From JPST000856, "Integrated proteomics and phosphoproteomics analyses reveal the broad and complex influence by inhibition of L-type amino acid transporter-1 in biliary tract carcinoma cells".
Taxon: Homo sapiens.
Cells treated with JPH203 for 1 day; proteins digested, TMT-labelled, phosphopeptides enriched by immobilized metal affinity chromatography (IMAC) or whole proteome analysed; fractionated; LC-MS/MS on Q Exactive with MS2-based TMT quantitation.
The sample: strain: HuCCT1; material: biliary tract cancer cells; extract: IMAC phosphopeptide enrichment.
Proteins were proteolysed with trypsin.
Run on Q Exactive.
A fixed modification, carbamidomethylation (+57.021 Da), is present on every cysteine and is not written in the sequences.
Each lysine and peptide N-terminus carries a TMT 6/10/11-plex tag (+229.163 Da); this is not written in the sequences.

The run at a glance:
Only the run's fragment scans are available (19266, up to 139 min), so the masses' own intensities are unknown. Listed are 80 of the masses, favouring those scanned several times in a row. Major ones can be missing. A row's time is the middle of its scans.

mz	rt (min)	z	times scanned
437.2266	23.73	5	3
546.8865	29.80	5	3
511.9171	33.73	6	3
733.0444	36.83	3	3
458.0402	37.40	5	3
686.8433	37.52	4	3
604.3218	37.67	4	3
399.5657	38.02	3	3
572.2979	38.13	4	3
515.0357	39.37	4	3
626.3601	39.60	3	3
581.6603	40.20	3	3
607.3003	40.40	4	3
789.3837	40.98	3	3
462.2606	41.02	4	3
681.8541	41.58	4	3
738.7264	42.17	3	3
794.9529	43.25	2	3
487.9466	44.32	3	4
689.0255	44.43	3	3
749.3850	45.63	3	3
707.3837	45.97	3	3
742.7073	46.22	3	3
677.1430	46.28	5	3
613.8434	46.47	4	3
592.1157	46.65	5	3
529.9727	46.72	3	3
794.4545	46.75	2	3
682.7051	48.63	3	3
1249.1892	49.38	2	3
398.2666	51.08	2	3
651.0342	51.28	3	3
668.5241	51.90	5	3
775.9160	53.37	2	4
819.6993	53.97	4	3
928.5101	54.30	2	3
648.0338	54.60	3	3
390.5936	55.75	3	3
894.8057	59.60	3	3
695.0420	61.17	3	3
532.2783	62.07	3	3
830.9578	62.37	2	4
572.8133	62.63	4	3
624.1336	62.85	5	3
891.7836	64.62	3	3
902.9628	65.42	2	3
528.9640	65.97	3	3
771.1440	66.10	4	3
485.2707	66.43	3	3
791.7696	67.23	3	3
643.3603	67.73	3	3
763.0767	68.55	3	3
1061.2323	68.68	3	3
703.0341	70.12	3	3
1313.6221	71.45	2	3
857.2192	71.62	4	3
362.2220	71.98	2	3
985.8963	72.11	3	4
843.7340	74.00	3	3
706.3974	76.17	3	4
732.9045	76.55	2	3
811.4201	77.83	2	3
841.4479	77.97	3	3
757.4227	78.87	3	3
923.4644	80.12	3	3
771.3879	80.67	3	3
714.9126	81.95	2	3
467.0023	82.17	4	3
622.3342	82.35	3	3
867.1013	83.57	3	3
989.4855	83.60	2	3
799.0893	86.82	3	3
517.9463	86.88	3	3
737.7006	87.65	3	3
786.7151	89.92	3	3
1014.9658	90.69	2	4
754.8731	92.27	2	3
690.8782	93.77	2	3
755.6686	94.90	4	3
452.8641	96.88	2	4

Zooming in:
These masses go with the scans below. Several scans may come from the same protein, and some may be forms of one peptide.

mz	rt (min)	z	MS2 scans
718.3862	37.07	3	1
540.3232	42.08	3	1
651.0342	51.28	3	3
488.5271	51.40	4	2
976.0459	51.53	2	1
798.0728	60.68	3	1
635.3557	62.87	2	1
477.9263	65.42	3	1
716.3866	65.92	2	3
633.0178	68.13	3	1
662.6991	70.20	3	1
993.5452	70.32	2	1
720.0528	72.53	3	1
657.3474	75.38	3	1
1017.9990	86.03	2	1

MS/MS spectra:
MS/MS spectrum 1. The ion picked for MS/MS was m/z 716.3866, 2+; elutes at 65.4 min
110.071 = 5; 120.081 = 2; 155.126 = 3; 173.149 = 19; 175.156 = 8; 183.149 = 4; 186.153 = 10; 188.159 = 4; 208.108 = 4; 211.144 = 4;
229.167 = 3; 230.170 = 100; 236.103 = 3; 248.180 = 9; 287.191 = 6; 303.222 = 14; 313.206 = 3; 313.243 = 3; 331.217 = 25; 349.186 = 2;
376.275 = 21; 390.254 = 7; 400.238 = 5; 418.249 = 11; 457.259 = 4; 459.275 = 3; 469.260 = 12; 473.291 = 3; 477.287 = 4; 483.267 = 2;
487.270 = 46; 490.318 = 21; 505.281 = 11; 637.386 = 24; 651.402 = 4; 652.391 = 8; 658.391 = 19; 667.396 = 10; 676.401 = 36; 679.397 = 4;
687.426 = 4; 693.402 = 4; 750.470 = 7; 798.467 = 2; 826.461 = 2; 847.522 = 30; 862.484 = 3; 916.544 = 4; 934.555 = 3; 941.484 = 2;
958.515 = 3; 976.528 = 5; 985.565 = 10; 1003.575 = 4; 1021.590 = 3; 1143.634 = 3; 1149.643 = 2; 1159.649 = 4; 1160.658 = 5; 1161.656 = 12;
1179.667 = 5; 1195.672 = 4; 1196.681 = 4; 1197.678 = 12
Top candidate: TSS[Phospho]PLFNK (confidence 95%)
Source protein: Uncharacterized protein KIAA1671 (KIAA1671, Q9BY89)
Peak assignments: 120.081 (imm F); 230.170 (tag ion); 303.222 (a1); 331.217 (b1); 376.275 (y1); 390.254 (a2); 400.238 (b2-H2O); 418.249 (b2); 473.291 (y2-NH3); 487.270 (b3-H3PO4); 490.318 (y2); 637.386 (y3); 667.396 (parent-H3PO4++); 750.470 (y4); 847.522 (y5); 916.544 (y6-H3PO4); 958.515 (b7-H3PO4); 1003.575 (y7-H3PO4)

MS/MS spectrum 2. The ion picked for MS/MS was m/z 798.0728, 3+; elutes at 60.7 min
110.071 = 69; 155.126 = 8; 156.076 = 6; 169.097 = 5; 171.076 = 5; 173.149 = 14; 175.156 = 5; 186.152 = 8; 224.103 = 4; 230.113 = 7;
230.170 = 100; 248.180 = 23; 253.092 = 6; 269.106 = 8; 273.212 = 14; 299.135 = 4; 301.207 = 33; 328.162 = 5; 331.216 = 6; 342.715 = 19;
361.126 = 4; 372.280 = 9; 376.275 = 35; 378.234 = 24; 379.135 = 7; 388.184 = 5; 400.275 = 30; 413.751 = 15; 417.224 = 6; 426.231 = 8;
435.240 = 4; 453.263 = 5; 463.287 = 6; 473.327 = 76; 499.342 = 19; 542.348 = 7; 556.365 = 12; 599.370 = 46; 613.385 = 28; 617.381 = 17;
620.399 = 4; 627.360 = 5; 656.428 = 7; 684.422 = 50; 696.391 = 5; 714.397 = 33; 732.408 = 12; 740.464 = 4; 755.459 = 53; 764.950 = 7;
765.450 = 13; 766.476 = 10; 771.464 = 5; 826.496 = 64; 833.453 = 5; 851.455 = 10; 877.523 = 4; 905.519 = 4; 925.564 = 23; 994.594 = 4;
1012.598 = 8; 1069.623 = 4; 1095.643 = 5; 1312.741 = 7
Top candidate: AVVGGAAAVSTQAMHN[Deamidated]GS[Phospho]PK (confidence 90%)
Source protein: Leucine-rich repeat and calponin homology domain-containing protein 4 (LRCH4, O75427)
Peak assignments: 110.071 (imm H); 230.113 (int. TQ); 230.170 (tag ion); 253.092 (int. HN[Deamidated]); 269.106 (int. MH); 273.212 (a1); 301.207 (b1); 372.280 (a2); 376.275 (y1); 388.184 (int. STQA); 400.275 (b2); 426.231 (y6-H3PO4++); 473.327 (y2); 499.342 (b3); 542.348 (y3-H3PO4); 556.365 (b4); 599.370 (y4-H3PO4); 613.385 (b5); 656.428 (a6); 684.422 (b6); 714.397 (y5-H3PO4); 755.459 (b7); 826.496 (b8); 851.455 (y6-H3PO4); 925.564 (b9); 994.594 (b10-H2O); 1012.598 (b10); 1095.643 (b11-H2O); 1312.741 (b13)

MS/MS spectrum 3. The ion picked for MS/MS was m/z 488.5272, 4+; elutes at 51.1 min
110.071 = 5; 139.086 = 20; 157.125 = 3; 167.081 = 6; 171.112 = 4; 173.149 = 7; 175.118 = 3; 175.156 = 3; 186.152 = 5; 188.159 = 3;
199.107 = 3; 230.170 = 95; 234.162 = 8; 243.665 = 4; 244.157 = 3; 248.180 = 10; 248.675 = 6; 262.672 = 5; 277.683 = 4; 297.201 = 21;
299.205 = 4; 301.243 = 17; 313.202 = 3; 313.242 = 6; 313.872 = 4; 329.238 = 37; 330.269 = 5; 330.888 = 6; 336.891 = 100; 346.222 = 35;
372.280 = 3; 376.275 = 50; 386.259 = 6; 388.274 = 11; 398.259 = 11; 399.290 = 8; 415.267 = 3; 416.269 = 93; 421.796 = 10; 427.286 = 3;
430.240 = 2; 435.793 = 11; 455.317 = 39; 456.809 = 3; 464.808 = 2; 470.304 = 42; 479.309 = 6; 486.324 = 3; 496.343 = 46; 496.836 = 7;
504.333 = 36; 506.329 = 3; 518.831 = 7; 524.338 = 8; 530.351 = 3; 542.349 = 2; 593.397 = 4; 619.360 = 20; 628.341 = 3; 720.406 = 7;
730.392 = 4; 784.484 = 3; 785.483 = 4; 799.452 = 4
Top candidate: VSPKS[Phospho]PPTDQK (confidence 99%)
Source protein: Uncharacterized protein KIAA1671 (KIAA1671, Q9BY89)
Peak assignments: 230.170 (tag ion); 244.157 (y2-NH3++); 301.243 (a1); 329.238 (b1); 376.275 (y1); 388.274 (a2); 398.259 (b2-H2O); 416.269 (b2); 435.793 (b4++); 470.304 (b5-H3PO4++); 486.324 (y2-H2O); 504.333 (y2); 518.831 (b6-H3PO4++); 524.338 (int. SPK-H2O); 542.349 (int. SPK); 619.360 (y3); 720.406 (y4); 799.452 (y5-H2O)

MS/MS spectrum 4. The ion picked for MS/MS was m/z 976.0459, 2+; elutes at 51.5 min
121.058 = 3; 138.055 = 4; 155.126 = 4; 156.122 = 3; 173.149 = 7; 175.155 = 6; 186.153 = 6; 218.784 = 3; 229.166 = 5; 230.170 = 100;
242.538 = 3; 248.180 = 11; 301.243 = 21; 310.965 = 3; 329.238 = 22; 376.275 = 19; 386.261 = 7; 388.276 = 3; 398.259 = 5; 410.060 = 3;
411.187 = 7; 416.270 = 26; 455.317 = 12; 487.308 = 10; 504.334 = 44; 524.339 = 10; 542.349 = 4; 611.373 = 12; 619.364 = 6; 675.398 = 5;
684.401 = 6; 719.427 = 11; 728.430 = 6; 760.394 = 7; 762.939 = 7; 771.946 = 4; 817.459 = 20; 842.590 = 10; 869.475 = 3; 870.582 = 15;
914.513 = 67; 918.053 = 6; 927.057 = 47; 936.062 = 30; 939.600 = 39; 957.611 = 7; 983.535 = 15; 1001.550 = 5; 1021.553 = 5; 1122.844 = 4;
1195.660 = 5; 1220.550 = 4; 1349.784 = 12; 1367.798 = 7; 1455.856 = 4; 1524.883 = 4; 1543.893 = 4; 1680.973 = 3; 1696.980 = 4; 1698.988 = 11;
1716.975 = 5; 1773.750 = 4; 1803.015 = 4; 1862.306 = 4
Same neutral mass as scan 3, in a different charge state and at about the same time. Recurring here: scan 3's b1, b2, y1, y2 and y3.
Top candidate: VSPKS[Phospho]PPTDQK (confidence 98%)
Source protein: Uncharacterized protein KIAA1671 (KIAA1671, Q9BY89)
Peak assignments: 230.170 (tag ion); 301.243 (a1); 329.238 (b1); 376.275 (y1); 388.276 (a2); 398.259 (b2-H2O); 411.187 (int. PPTD); 416.270 (b2); 455.317 (int. PK); 487.308 (y2-NH3); 504.334 (y2); 524.339 (int. SPK-H2O); 542.349 (int. SPK); 619.364 (y3); 675.398 (b9-H3PO4++); 719.427 (y9-H3PO4++); 762.939 (y10-H3PO4++); 817.459 (y5); 842.590 (a4); 870.582 (b4); 914.513 (y6); 927.057 (parent-H3PO4++); 939.600 (b5-H3PO4); 983.535 (y7-H3PO4); 1349.784 (b9-H3PO4); 1524.883 (y10-H3PO4)

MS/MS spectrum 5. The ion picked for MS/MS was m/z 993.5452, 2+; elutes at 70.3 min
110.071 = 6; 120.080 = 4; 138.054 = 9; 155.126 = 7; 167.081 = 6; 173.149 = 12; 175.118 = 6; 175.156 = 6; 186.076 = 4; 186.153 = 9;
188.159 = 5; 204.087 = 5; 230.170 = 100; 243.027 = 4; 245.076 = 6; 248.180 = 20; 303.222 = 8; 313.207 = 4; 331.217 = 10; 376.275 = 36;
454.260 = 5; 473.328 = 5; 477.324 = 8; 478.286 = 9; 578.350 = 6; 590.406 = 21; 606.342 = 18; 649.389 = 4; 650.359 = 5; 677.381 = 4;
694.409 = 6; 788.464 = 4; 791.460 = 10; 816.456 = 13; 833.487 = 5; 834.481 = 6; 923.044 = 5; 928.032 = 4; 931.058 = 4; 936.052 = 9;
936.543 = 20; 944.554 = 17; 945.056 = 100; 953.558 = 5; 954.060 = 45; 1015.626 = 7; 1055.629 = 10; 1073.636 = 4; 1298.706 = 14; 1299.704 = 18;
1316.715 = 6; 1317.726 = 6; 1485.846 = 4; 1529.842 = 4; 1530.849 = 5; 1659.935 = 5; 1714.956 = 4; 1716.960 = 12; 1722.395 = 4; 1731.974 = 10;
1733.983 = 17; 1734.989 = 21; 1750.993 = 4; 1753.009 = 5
Top candidate: TFQARPLS[Phospho]ADLTK (confidence 99%)
Source protein: Uncharacterized protein KIAA1671 (KIAA1671, Q9BY89)
Peak assignments: 120.080 (imm F); 230.170 (tag ion); 303.222 (a1); 331.217 (b1); 376.275 (y1); 477.324 (y2); 478.286 (b2); 578.350 (a3); 590.406 (y3); 606.342 (b3); 649.389 (a4); 677.381 (b4); 816.456 (b5-NH3); 833.487 (b5); 944.554 (parent-H3PO4++); 1055.629 (y8-H3PO4); 1298.706 (b10-H3PO4); 1299.704 (b10-H3PO4 M+1)

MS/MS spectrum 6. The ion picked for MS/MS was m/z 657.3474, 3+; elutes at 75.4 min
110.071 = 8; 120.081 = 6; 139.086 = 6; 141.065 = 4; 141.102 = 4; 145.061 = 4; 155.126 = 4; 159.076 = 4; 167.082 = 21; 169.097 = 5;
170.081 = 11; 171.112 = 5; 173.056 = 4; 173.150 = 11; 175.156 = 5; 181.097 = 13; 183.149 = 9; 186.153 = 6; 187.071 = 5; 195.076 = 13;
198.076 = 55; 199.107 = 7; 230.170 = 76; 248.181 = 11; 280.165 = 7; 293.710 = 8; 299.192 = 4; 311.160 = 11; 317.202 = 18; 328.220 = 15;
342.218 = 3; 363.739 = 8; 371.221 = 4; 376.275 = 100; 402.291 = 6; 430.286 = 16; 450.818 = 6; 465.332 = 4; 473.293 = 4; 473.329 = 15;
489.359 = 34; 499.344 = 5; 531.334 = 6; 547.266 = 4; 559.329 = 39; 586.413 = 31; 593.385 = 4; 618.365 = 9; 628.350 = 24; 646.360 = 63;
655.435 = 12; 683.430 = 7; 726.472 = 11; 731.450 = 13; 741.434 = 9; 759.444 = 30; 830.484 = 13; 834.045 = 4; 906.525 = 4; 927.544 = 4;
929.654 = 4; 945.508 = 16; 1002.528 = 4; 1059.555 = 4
Top candidate: SLESLADGGSAS[Phospho]PIK (confidence 99%)
Source protein: Fanconi anemia group E protein (FANCE, Q9HB96)
Peak assignments: 141.065 (int. SA-H2O); 145.061 (int. GS); 159.076 (int. SA); 173.056 (int. DG); 187.071 (int. AD); 230.170 (tag ion); 293.710 (y3++); 317.202 (b1); 328.220 (y4-H3PO4++); 363.739 (y5-H3PO4++); 376.275 (y1); 402.291 (a2); 430.286 (b2); 489.359 (y2); 531.334 (a3); 559.329 (b3); 586.413 (y3); 618.365 (a4); 628.350 (b4-H2O); 646.360 (b4); 655.435 (y4-H3PO4); 726.472 (y5-H3PO4); 731.450 (a5); 741.434 (b5-H2O); 759.444 (b5); 830.484 (b6); 927.544 (y8-H3PO4); 945.508 (b7); 1002.528 (b8); 1059.555 (b9)

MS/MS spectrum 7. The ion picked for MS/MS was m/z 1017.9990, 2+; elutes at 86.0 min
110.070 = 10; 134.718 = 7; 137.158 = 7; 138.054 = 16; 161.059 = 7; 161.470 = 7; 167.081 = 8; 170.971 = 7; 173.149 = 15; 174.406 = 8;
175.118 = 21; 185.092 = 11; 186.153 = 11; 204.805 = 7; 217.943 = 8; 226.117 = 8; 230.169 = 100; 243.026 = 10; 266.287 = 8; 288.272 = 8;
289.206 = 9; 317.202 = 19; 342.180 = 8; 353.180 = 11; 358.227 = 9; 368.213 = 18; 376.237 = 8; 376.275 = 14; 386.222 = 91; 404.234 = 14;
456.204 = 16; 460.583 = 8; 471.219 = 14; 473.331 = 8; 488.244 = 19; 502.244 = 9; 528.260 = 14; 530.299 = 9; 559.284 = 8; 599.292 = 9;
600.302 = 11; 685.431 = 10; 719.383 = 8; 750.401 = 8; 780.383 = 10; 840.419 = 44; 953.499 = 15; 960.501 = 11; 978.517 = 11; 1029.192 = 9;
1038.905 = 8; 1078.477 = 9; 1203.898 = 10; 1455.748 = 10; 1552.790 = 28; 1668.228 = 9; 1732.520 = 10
Top candidate: SS[Phospho]PPFWALPPSAPSER (confidence 90%)
Source protein: Uncharacterized protein KIAA1671 (KIAA1671, Q9BY89)
Peak assignments: 175.118 (y1); 230.169 (tag ion); 289.206 (a1); 317.202 (b1); 342.180 (int. PPF); 353.180 (int. PPSA); 386.222 (b2-H3PO4); 456.204 (a2); 471.219 (y4-NH3); 488.244 (y4); 502.244 (int. PFWA); 528.260 (int. PPFW); 559.284 (y5); 599.292 (int. PPFWA); 840.419 (y8); 953.499 (y9)

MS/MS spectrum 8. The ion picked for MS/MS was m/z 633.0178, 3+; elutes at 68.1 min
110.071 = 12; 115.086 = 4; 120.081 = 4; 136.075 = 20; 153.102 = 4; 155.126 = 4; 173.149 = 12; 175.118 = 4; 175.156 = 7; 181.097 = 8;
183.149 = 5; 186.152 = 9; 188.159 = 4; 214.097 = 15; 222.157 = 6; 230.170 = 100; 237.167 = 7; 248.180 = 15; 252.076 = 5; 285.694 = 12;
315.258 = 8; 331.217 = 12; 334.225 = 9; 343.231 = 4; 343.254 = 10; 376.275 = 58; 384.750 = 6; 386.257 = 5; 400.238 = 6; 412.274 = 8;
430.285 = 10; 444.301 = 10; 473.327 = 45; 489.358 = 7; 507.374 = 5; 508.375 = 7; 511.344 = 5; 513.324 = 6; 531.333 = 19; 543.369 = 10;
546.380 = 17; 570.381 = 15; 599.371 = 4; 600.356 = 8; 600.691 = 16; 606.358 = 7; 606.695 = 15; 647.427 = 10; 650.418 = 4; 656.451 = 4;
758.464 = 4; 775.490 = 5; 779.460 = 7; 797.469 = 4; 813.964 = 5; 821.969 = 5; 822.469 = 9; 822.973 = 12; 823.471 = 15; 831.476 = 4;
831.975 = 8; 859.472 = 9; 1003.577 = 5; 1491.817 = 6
Top candidate: IS[Phospho]VREPMQTGIK (confidence 99%)
Source protein: ATP synthase F(1) complex subunit alpha, mitochondrial (ATP5F1A, P25705)
Peak assignments: 230.170 (tag ion); 315.258 (a1); 334.225 (b4-H3PO4++); 343.254 (b1); 376.275 (y1); 412.274 (b2-H3PO4); 489.358 (y2); 511.344 (b3-H3PO4); 546.380 (y3); 600.356 (parent-H3PO4+++); 600.691 (parent-H3PO4+++ M+1); 647.427 (y4); 758.464 (y5-NH3); 775.490 (y5); 1003.577 (y7)

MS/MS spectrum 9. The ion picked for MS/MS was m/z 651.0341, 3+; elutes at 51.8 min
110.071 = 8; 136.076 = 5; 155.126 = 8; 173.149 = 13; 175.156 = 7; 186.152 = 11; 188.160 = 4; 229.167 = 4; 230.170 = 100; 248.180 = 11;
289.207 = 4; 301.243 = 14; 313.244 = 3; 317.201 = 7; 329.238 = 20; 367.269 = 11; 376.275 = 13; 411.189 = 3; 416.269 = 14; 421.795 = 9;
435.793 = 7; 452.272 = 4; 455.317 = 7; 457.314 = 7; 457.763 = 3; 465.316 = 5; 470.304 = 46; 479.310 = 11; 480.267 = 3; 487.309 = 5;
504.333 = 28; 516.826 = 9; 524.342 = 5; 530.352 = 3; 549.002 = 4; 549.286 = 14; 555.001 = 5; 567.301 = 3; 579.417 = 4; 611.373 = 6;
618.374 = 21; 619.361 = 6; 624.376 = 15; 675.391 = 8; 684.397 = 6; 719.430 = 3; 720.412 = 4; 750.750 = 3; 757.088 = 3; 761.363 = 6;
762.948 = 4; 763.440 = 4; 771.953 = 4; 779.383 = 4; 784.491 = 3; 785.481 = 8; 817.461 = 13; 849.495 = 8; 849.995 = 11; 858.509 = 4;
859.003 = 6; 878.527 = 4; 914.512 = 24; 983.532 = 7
The same neutral mass as scan 3, at another charge. Shared peaks include that scan's b1, b2, b4++, y1, y2, y3 and y4.
Top candidate: VSPKS[Phospho]PPTDQK (confidence 99%)
Source protein: Uncharacterized protein KIAA1671 (KIAA1671, Q9BY89)
Peak assignments: 230.170 (tag ion); 301.243 (a1); 329.238 (b1); 376.275 (y1); 411.189 (int. PPTD); 416.269 (b2); 435.793 (b4++); 457.763 (y6++); 470.304 (b5-H3PO4++); 487.309 (y2-NH3); 504.333 (y2); 618.374 (parent-H3PO4+++); 619.361 (y3); 675.391 (b9-H3PO4++); 719.430 (y9-H3PO4++); 720.412 (y4); 762.948 (y10-H3PO4++); 817.461 (y5); 914.512 (y6); 983.532 (y7-H3PO4)

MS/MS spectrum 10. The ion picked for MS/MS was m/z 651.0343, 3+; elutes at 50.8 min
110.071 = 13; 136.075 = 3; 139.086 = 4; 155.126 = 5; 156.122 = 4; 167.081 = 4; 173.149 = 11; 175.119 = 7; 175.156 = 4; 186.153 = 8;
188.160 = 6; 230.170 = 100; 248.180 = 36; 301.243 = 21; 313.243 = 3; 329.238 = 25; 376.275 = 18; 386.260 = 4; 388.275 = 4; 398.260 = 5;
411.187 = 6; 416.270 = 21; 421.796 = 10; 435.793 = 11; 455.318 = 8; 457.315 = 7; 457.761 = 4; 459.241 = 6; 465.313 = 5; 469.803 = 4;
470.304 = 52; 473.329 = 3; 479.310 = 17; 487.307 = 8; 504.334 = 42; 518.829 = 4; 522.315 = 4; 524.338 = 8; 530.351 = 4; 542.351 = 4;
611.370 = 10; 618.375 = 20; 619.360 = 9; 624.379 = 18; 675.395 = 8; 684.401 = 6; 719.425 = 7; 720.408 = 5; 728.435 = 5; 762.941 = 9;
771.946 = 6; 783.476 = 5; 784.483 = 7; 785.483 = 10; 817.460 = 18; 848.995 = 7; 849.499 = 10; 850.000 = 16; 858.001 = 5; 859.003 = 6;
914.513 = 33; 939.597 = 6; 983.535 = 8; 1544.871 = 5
The same precursor as scan 9. Shared peaks include scan 9's b4++, y1, y2, y3, y4, y5, y6 and y6++.
Top candidate: VSPKS[Phospho]PPTDQK (confidence 99%)
Source protein: Uncharacterized protein KIAA1671 (KIAA1671, Q9BY89)
Peak assignments: 230.170 (tag ion); 301.243 (a1); 329.238 (b1); 376.275 (y1); 388.275 (a2); 398.260 (b2-H2O); 411.187 (int. PPTD); 416.270 (b2); 435.793 (b4++); 455.318 (int. PK); 457.761 (y6++); 470.304 (b5-H3PO4++); 487.307 (y2-NH3); 504.334 (y2); 518.829 (b6-H3PO4++); 524.338 (int. SPK-H2O); 542.351 (int. SPK); 618.375 (parent-H3PO4+++); 619.360 (y3); 675.395 (b9-H3PO4++); 719.425 (y9-H3PO4++); 720.408 (y4); 762.941 (y10-H3PO4++); 817.460 (y5); 914.513 (y6); 939.597 (b5-H3PO4); 983.535 (y7-H3PO4)

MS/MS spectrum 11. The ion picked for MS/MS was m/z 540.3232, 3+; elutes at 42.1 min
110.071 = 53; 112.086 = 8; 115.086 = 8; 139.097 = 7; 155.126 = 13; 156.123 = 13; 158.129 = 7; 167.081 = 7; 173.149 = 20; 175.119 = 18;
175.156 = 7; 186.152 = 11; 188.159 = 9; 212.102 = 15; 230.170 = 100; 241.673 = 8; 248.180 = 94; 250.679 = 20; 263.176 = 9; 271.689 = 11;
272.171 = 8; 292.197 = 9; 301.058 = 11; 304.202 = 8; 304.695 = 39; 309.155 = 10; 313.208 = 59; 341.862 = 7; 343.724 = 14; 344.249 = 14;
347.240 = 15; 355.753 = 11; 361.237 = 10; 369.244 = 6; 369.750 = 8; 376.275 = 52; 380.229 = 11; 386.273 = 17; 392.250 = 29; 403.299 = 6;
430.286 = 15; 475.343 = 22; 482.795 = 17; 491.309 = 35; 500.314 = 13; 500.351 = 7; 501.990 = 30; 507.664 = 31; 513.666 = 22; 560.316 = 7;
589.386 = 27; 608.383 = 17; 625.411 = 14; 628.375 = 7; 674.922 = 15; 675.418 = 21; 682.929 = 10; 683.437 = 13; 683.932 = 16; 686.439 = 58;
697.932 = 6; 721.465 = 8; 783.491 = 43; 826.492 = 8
Top candidate: RRT[Phospho]LPPNVK (confidence 99%)
Source protein: Uncharacterized protein KIAA1671 (KIAA1671, Q9BY89)
Peak assignments: 112.086 (imm R-NH3); 230.170 (tag ion); 263.176 (b2-NH3++); 271.689 (b2++); 309.155 (int. PPN); 313.208 (b3-H3PO4++); 343.724 (y4++); 369.750 (b4-H3PO4++); 376.275 (y1); 386.273 (b1); 392.250 (y5++); 475.343 (y2); 507.664 (parent-H3PO4+++); 589.386 (y3); 625.411 (b3-H3PO4); 686.439 (y4); 783.491 (y5)

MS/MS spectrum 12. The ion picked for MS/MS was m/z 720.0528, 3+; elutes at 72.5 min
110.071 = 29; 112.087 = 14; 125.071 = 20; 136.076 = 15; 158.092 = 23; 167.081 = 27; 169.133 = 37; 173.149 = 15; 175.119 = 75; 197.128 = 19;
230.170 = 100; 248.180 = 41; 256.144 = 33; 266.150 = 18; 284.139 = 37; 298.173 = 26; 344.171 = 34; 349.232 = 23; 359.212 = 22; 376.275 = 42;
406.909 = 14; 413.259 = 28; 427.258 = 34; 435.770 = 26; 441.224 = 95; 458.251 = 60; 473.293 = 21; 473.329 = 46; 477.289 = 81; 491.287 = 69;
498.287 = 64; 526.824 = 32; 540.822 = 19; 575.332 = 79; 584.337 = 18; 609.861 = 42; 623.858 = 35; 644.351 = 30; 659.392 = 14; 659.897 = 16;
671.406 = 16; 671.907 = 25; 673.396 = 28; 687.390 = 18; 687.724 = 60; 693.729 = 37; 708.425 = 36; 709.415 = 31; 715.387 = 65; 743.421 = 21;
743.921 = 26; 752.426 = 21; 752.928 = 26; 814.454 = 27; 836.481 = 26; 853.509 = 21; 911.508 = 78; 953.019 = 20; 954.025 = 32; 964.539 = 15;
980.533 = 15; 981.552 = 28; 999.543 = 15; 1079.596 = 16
Top candidate: ERPLQQVS[Phospho]PVASVPWR (confidence 99%)
Source protein: Uncharacterized protein KIAA1671 (KIAA1671, Q9BY89)
Peak assignments: 112.087 (imm R-NH3); 158.092 (y1-NH3); 169.133 (int. PV-CO); 175.119 (y1); 197.128 (int. PV); 230.170 (tag ion); 256.144 (int. PW-CO); 284.139 (int. PW); 298.173 (b3-NH3++); 344.171 (y2-NH3); 359.212 (b1); 427.258 (b5++); 441.224 (y3-NH3); 458.251 (y3); 491.287 (b6++); 498.287 (b2-NH3); 540.822 (b7++); 575.332 (b8-H3PO4++); 623.858 (b9-H3PO4++); 644.351 (y5); 673.396 (b10-H3PO4++); 687.390 (parent-H3PO4+++); 708.425 (b4-NH3); 715.387 (y6); 752.426 (b12-H3PO4++); 752.928 (b12-H3PO4++ M+1); 814.454 (y7); 836.481 (b5-NH3); 853.509 (b5); 911.508 (y8); 964.539 (b6-NH3); 980.533 (y9-H3PO4); 1079.596 (y10-H3PO4)

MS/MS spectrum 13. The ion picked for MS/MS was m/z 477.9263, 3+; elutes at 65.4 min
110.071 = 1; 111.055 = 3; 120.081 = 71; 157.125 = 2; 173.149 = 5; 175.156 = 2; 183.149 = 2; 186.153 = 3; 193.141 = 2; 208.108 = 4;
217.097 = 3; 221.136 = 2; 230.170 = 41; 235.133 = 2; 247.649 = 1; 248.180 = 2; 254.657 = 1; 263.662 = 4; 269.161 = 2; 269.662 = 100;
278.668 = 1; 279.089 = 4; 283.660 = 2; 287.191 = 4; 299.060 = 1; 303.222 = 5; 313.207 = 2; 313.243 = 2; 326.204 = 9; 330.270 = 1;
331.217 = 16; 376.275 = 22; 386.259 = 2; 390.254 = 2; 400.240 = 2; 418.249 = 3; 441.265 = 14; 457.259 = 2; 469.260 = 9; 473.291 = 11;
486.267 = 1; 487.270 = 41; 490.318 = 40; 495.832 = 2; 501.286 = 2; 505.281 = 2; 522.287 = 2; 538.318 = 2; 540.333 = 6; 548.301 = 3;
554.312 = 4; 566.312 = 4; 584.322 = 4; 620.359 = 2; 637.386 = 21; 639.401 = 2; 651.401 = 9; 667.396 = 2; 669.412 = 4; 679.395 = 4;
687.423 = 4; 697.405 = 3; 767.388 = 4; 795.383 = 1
The same neutral mass as scan 1, in a different charge state and at about the same time. Shared peaks include scan 1's b1, b2, y1, y2 and y3.
Top candidate: TSS[Phospho]PLFNK (confidence 98%)
Source protein: Uncharacterized protein KIAA1671 (KIAA1671, Q9BY89)
Peak assignments: 120.081 (imm F); 230.170 (tag ion); 303.222 (a1); 331.217 (b1); 376.275 (y1); 390.254 (a2); 400.240 (b2-H2O); 418.249 (b2); 473.291 (y2-NH3); 487.270 (b3-H3PO4); 490.318 (y2); 584.322 (b4-H3PO4); 620.359 (y3-NH3); 637.386 (y3); 697.405 (b5-H3PO4); 767.388 (a5); 795.383 (b5)

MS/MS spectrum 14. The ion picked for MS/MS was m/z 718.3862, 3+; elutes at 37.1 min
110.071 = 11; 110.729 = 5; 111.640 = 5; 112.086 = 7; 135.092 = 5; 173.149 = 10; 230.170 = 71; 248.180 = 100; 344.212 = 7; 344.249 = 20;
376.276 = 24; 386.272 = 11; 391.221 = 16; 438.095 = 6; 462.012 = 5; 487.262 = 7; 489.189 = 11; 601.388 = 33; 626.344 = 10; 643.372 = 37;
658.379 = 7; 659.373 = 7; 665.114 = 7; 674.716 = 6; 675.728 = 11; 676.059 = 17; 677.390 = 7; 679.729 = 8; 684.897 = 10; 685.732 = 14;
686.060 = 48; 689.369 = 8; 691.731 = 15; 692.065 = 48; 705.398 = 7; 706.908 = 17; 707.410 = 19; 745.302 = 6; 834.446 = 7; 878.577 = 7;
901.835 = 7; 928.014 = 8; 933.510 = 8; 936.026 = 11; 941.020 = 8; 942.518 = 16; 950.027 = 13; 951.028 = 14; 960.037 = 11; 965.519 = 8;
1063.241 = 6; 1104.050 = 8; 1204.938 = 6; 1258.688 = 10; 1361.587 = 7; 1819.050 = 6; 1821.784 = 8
Top candidate: not identified

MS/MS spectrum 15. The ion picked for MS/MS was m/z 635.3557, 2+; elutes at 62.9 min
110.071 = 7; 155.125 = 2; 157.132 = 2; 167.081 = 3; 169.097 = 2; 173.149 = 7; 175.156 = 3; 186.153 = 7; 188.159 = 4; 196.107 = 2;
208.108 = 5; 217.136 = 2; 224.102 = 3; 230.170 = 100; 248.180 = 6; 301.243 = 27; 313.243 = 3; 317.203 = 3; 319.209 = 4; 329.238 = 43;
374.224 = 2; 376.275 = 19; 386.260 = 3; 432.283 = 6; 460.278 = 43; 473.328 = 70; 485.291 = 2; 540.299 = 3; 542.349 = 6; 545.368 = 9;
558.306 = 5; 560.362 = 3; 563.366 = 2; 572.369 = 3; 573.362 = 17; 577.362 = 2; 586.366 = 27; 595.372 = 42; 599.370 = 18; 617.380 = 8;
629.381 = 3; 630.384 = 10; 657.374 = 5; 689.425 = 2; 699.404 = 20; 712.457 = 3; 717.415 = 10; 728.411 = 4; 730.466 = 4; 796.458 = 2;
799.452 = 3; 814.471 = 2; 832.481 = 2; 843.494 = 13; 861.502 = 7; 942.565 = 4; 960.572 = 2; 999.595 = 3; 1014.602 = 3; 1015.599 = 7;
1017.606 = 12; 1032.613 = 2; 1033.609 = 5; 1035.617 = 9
Top candidate: VMIGS[Phospho]PK (confidence 99%)
Source protein: Tensin-3 (TNS3, Q68CZ2)
Peak assignments: 230.170 (tag ion); 301.243 (a1); 329.238 (b1); 376.275 (y1); 432.283 (a2); 460.278 (b2); 473.328 (y2); 542.349 (y3-H3PO4); 545.368 (a3); 573.362 (b3); 586.366 (parent-H3PO4++); 599.370 (y4-H3PO4); 630.384 (b4); 699.404 (b5-H3PO4); 712.457 (y5-H3PO4); 796.458 (b6-H3PO4); 843.494 (y6-H3PO4)

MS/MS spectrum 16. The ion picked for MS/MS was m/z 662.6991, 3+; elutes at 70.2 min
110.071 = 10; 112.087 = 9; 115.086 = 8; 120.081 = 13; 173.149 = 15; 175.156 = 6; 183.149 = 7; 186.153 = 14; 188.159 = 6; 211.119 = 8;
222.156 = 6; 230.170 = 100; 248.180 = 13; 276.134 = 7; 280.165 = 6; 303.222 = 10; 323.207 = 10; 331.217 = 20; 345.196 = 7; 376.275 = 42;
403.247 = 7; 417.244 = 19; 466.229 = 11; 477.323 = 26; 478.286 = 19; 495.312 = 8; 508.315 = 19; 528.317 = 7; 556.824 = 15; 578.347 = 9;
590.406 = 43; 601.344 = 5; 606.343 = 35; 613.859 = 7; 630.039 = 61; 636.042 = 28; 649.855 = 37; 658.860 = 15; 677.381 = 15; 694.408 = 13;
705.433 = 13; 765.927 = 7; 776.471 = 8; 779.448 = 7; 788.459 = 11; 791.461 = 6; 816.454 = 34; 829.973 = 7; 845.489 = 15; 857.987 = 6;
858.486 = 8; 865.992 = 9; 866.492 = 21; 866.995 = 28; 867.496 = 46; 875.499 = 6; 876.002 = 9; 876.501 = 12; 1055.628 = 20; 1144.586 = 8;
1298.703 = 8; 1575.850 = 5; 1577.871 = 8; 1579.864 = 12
The same neutral mass as scan 5, in a different charge state and at about the same time. Shared peaks include that scan's b1, b2, b3, b4, y1, y2 and y3.
Top candidate: TFQARPLS[Phospho]ADLTK (confidence 99%)
Source protein: Uncharacterized protein KIAA1671 (KIAA1671, Q9BY89)
Peak assignments: 112.087 (imm R-NH3); 120.081 (imm F); 230.170 (tag ion); 276.134 (int. FQ); 303.222 (a1); 331.217 (b1); 376.275 (y1); 417.244 (b5++); 477.323 (y2); 478.286 (b2); 528.317 (y8-H3PO4++); 556.824 (b8-H3PO4++); 578.347 (a3); 590.406 (y3); 606.343 (b3); 630.039 (parent-H3PO4+++); 649.855 (b10-H3PO4++); 677.381 (b4); 705.433 (y4); 776.471 (y5); 779.448 (y12-H3PO4++); 816.454 (b5-NH3); 845.489 (y6-H3PO4); 1055.628 (y8-H3PO4); 1298.703 (b10-H3PO4)

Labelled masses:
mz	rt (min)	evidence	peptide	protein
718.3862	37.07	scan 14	unlabelled	-
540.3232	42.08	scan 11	RRT[Phospho]LPPNVK	KIAA1671
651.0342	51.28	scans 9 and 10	VSPKS[Phospho]PPTDQK	KIAA1671
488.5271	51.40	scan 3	VSPKS[Phospho]PPTDQK	KIAA1671
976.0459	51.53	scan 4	VSPKS[Phospho]PPTDQK	KIAA1671
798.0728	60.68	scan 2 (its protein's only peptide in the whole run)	AVVGGAAAVSTQAMHN[Deamidated]GS[Phospho]PK	LRCH4 (rests on one peptide)
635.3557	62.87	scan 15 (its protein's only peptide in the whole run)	VMIGS[Phospho]PK	TNS3 (rests on one peptide)
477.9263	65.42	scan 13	TSS[Phospho]PLFNK	KIAA1671
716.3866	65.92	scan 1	TSS[Phospho]PLFNK	KIAA1671
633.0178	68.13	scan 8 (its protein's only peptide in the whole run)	IS[Phospho]VREPMQTGIK	ATP5F1A (rests on one peptide)
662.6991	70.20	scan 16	TFQARPLS[Phospho]ADLTK	KIAA1671
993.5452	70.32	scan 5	TFQARPLS[Phospho]ADLTK	KIAA1671
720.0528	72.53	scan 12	ERPLQQVS[Phospho]PVASVPWR	KIAA1671
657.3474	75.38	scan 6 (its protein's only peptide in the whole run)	SLESLADGGSAS[Phospho]PIK	FANCE (rests on one peptide)
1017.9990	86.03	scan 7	SS[Phospho]PPFWALPPSAPSER	KIAA1671

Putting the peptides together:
- Scans 1, 3, 4, 5, 7, 9, 10, 11, 12, 13 and 16: 6 peptides of Uncharacterized protein KIAA1671 (KIAA1671, Q9BY89). These scans cover residues 126-133, 501-513, 949-957, 1292-1307, 1362-1372 and 1481-1496 of its 1806 residues.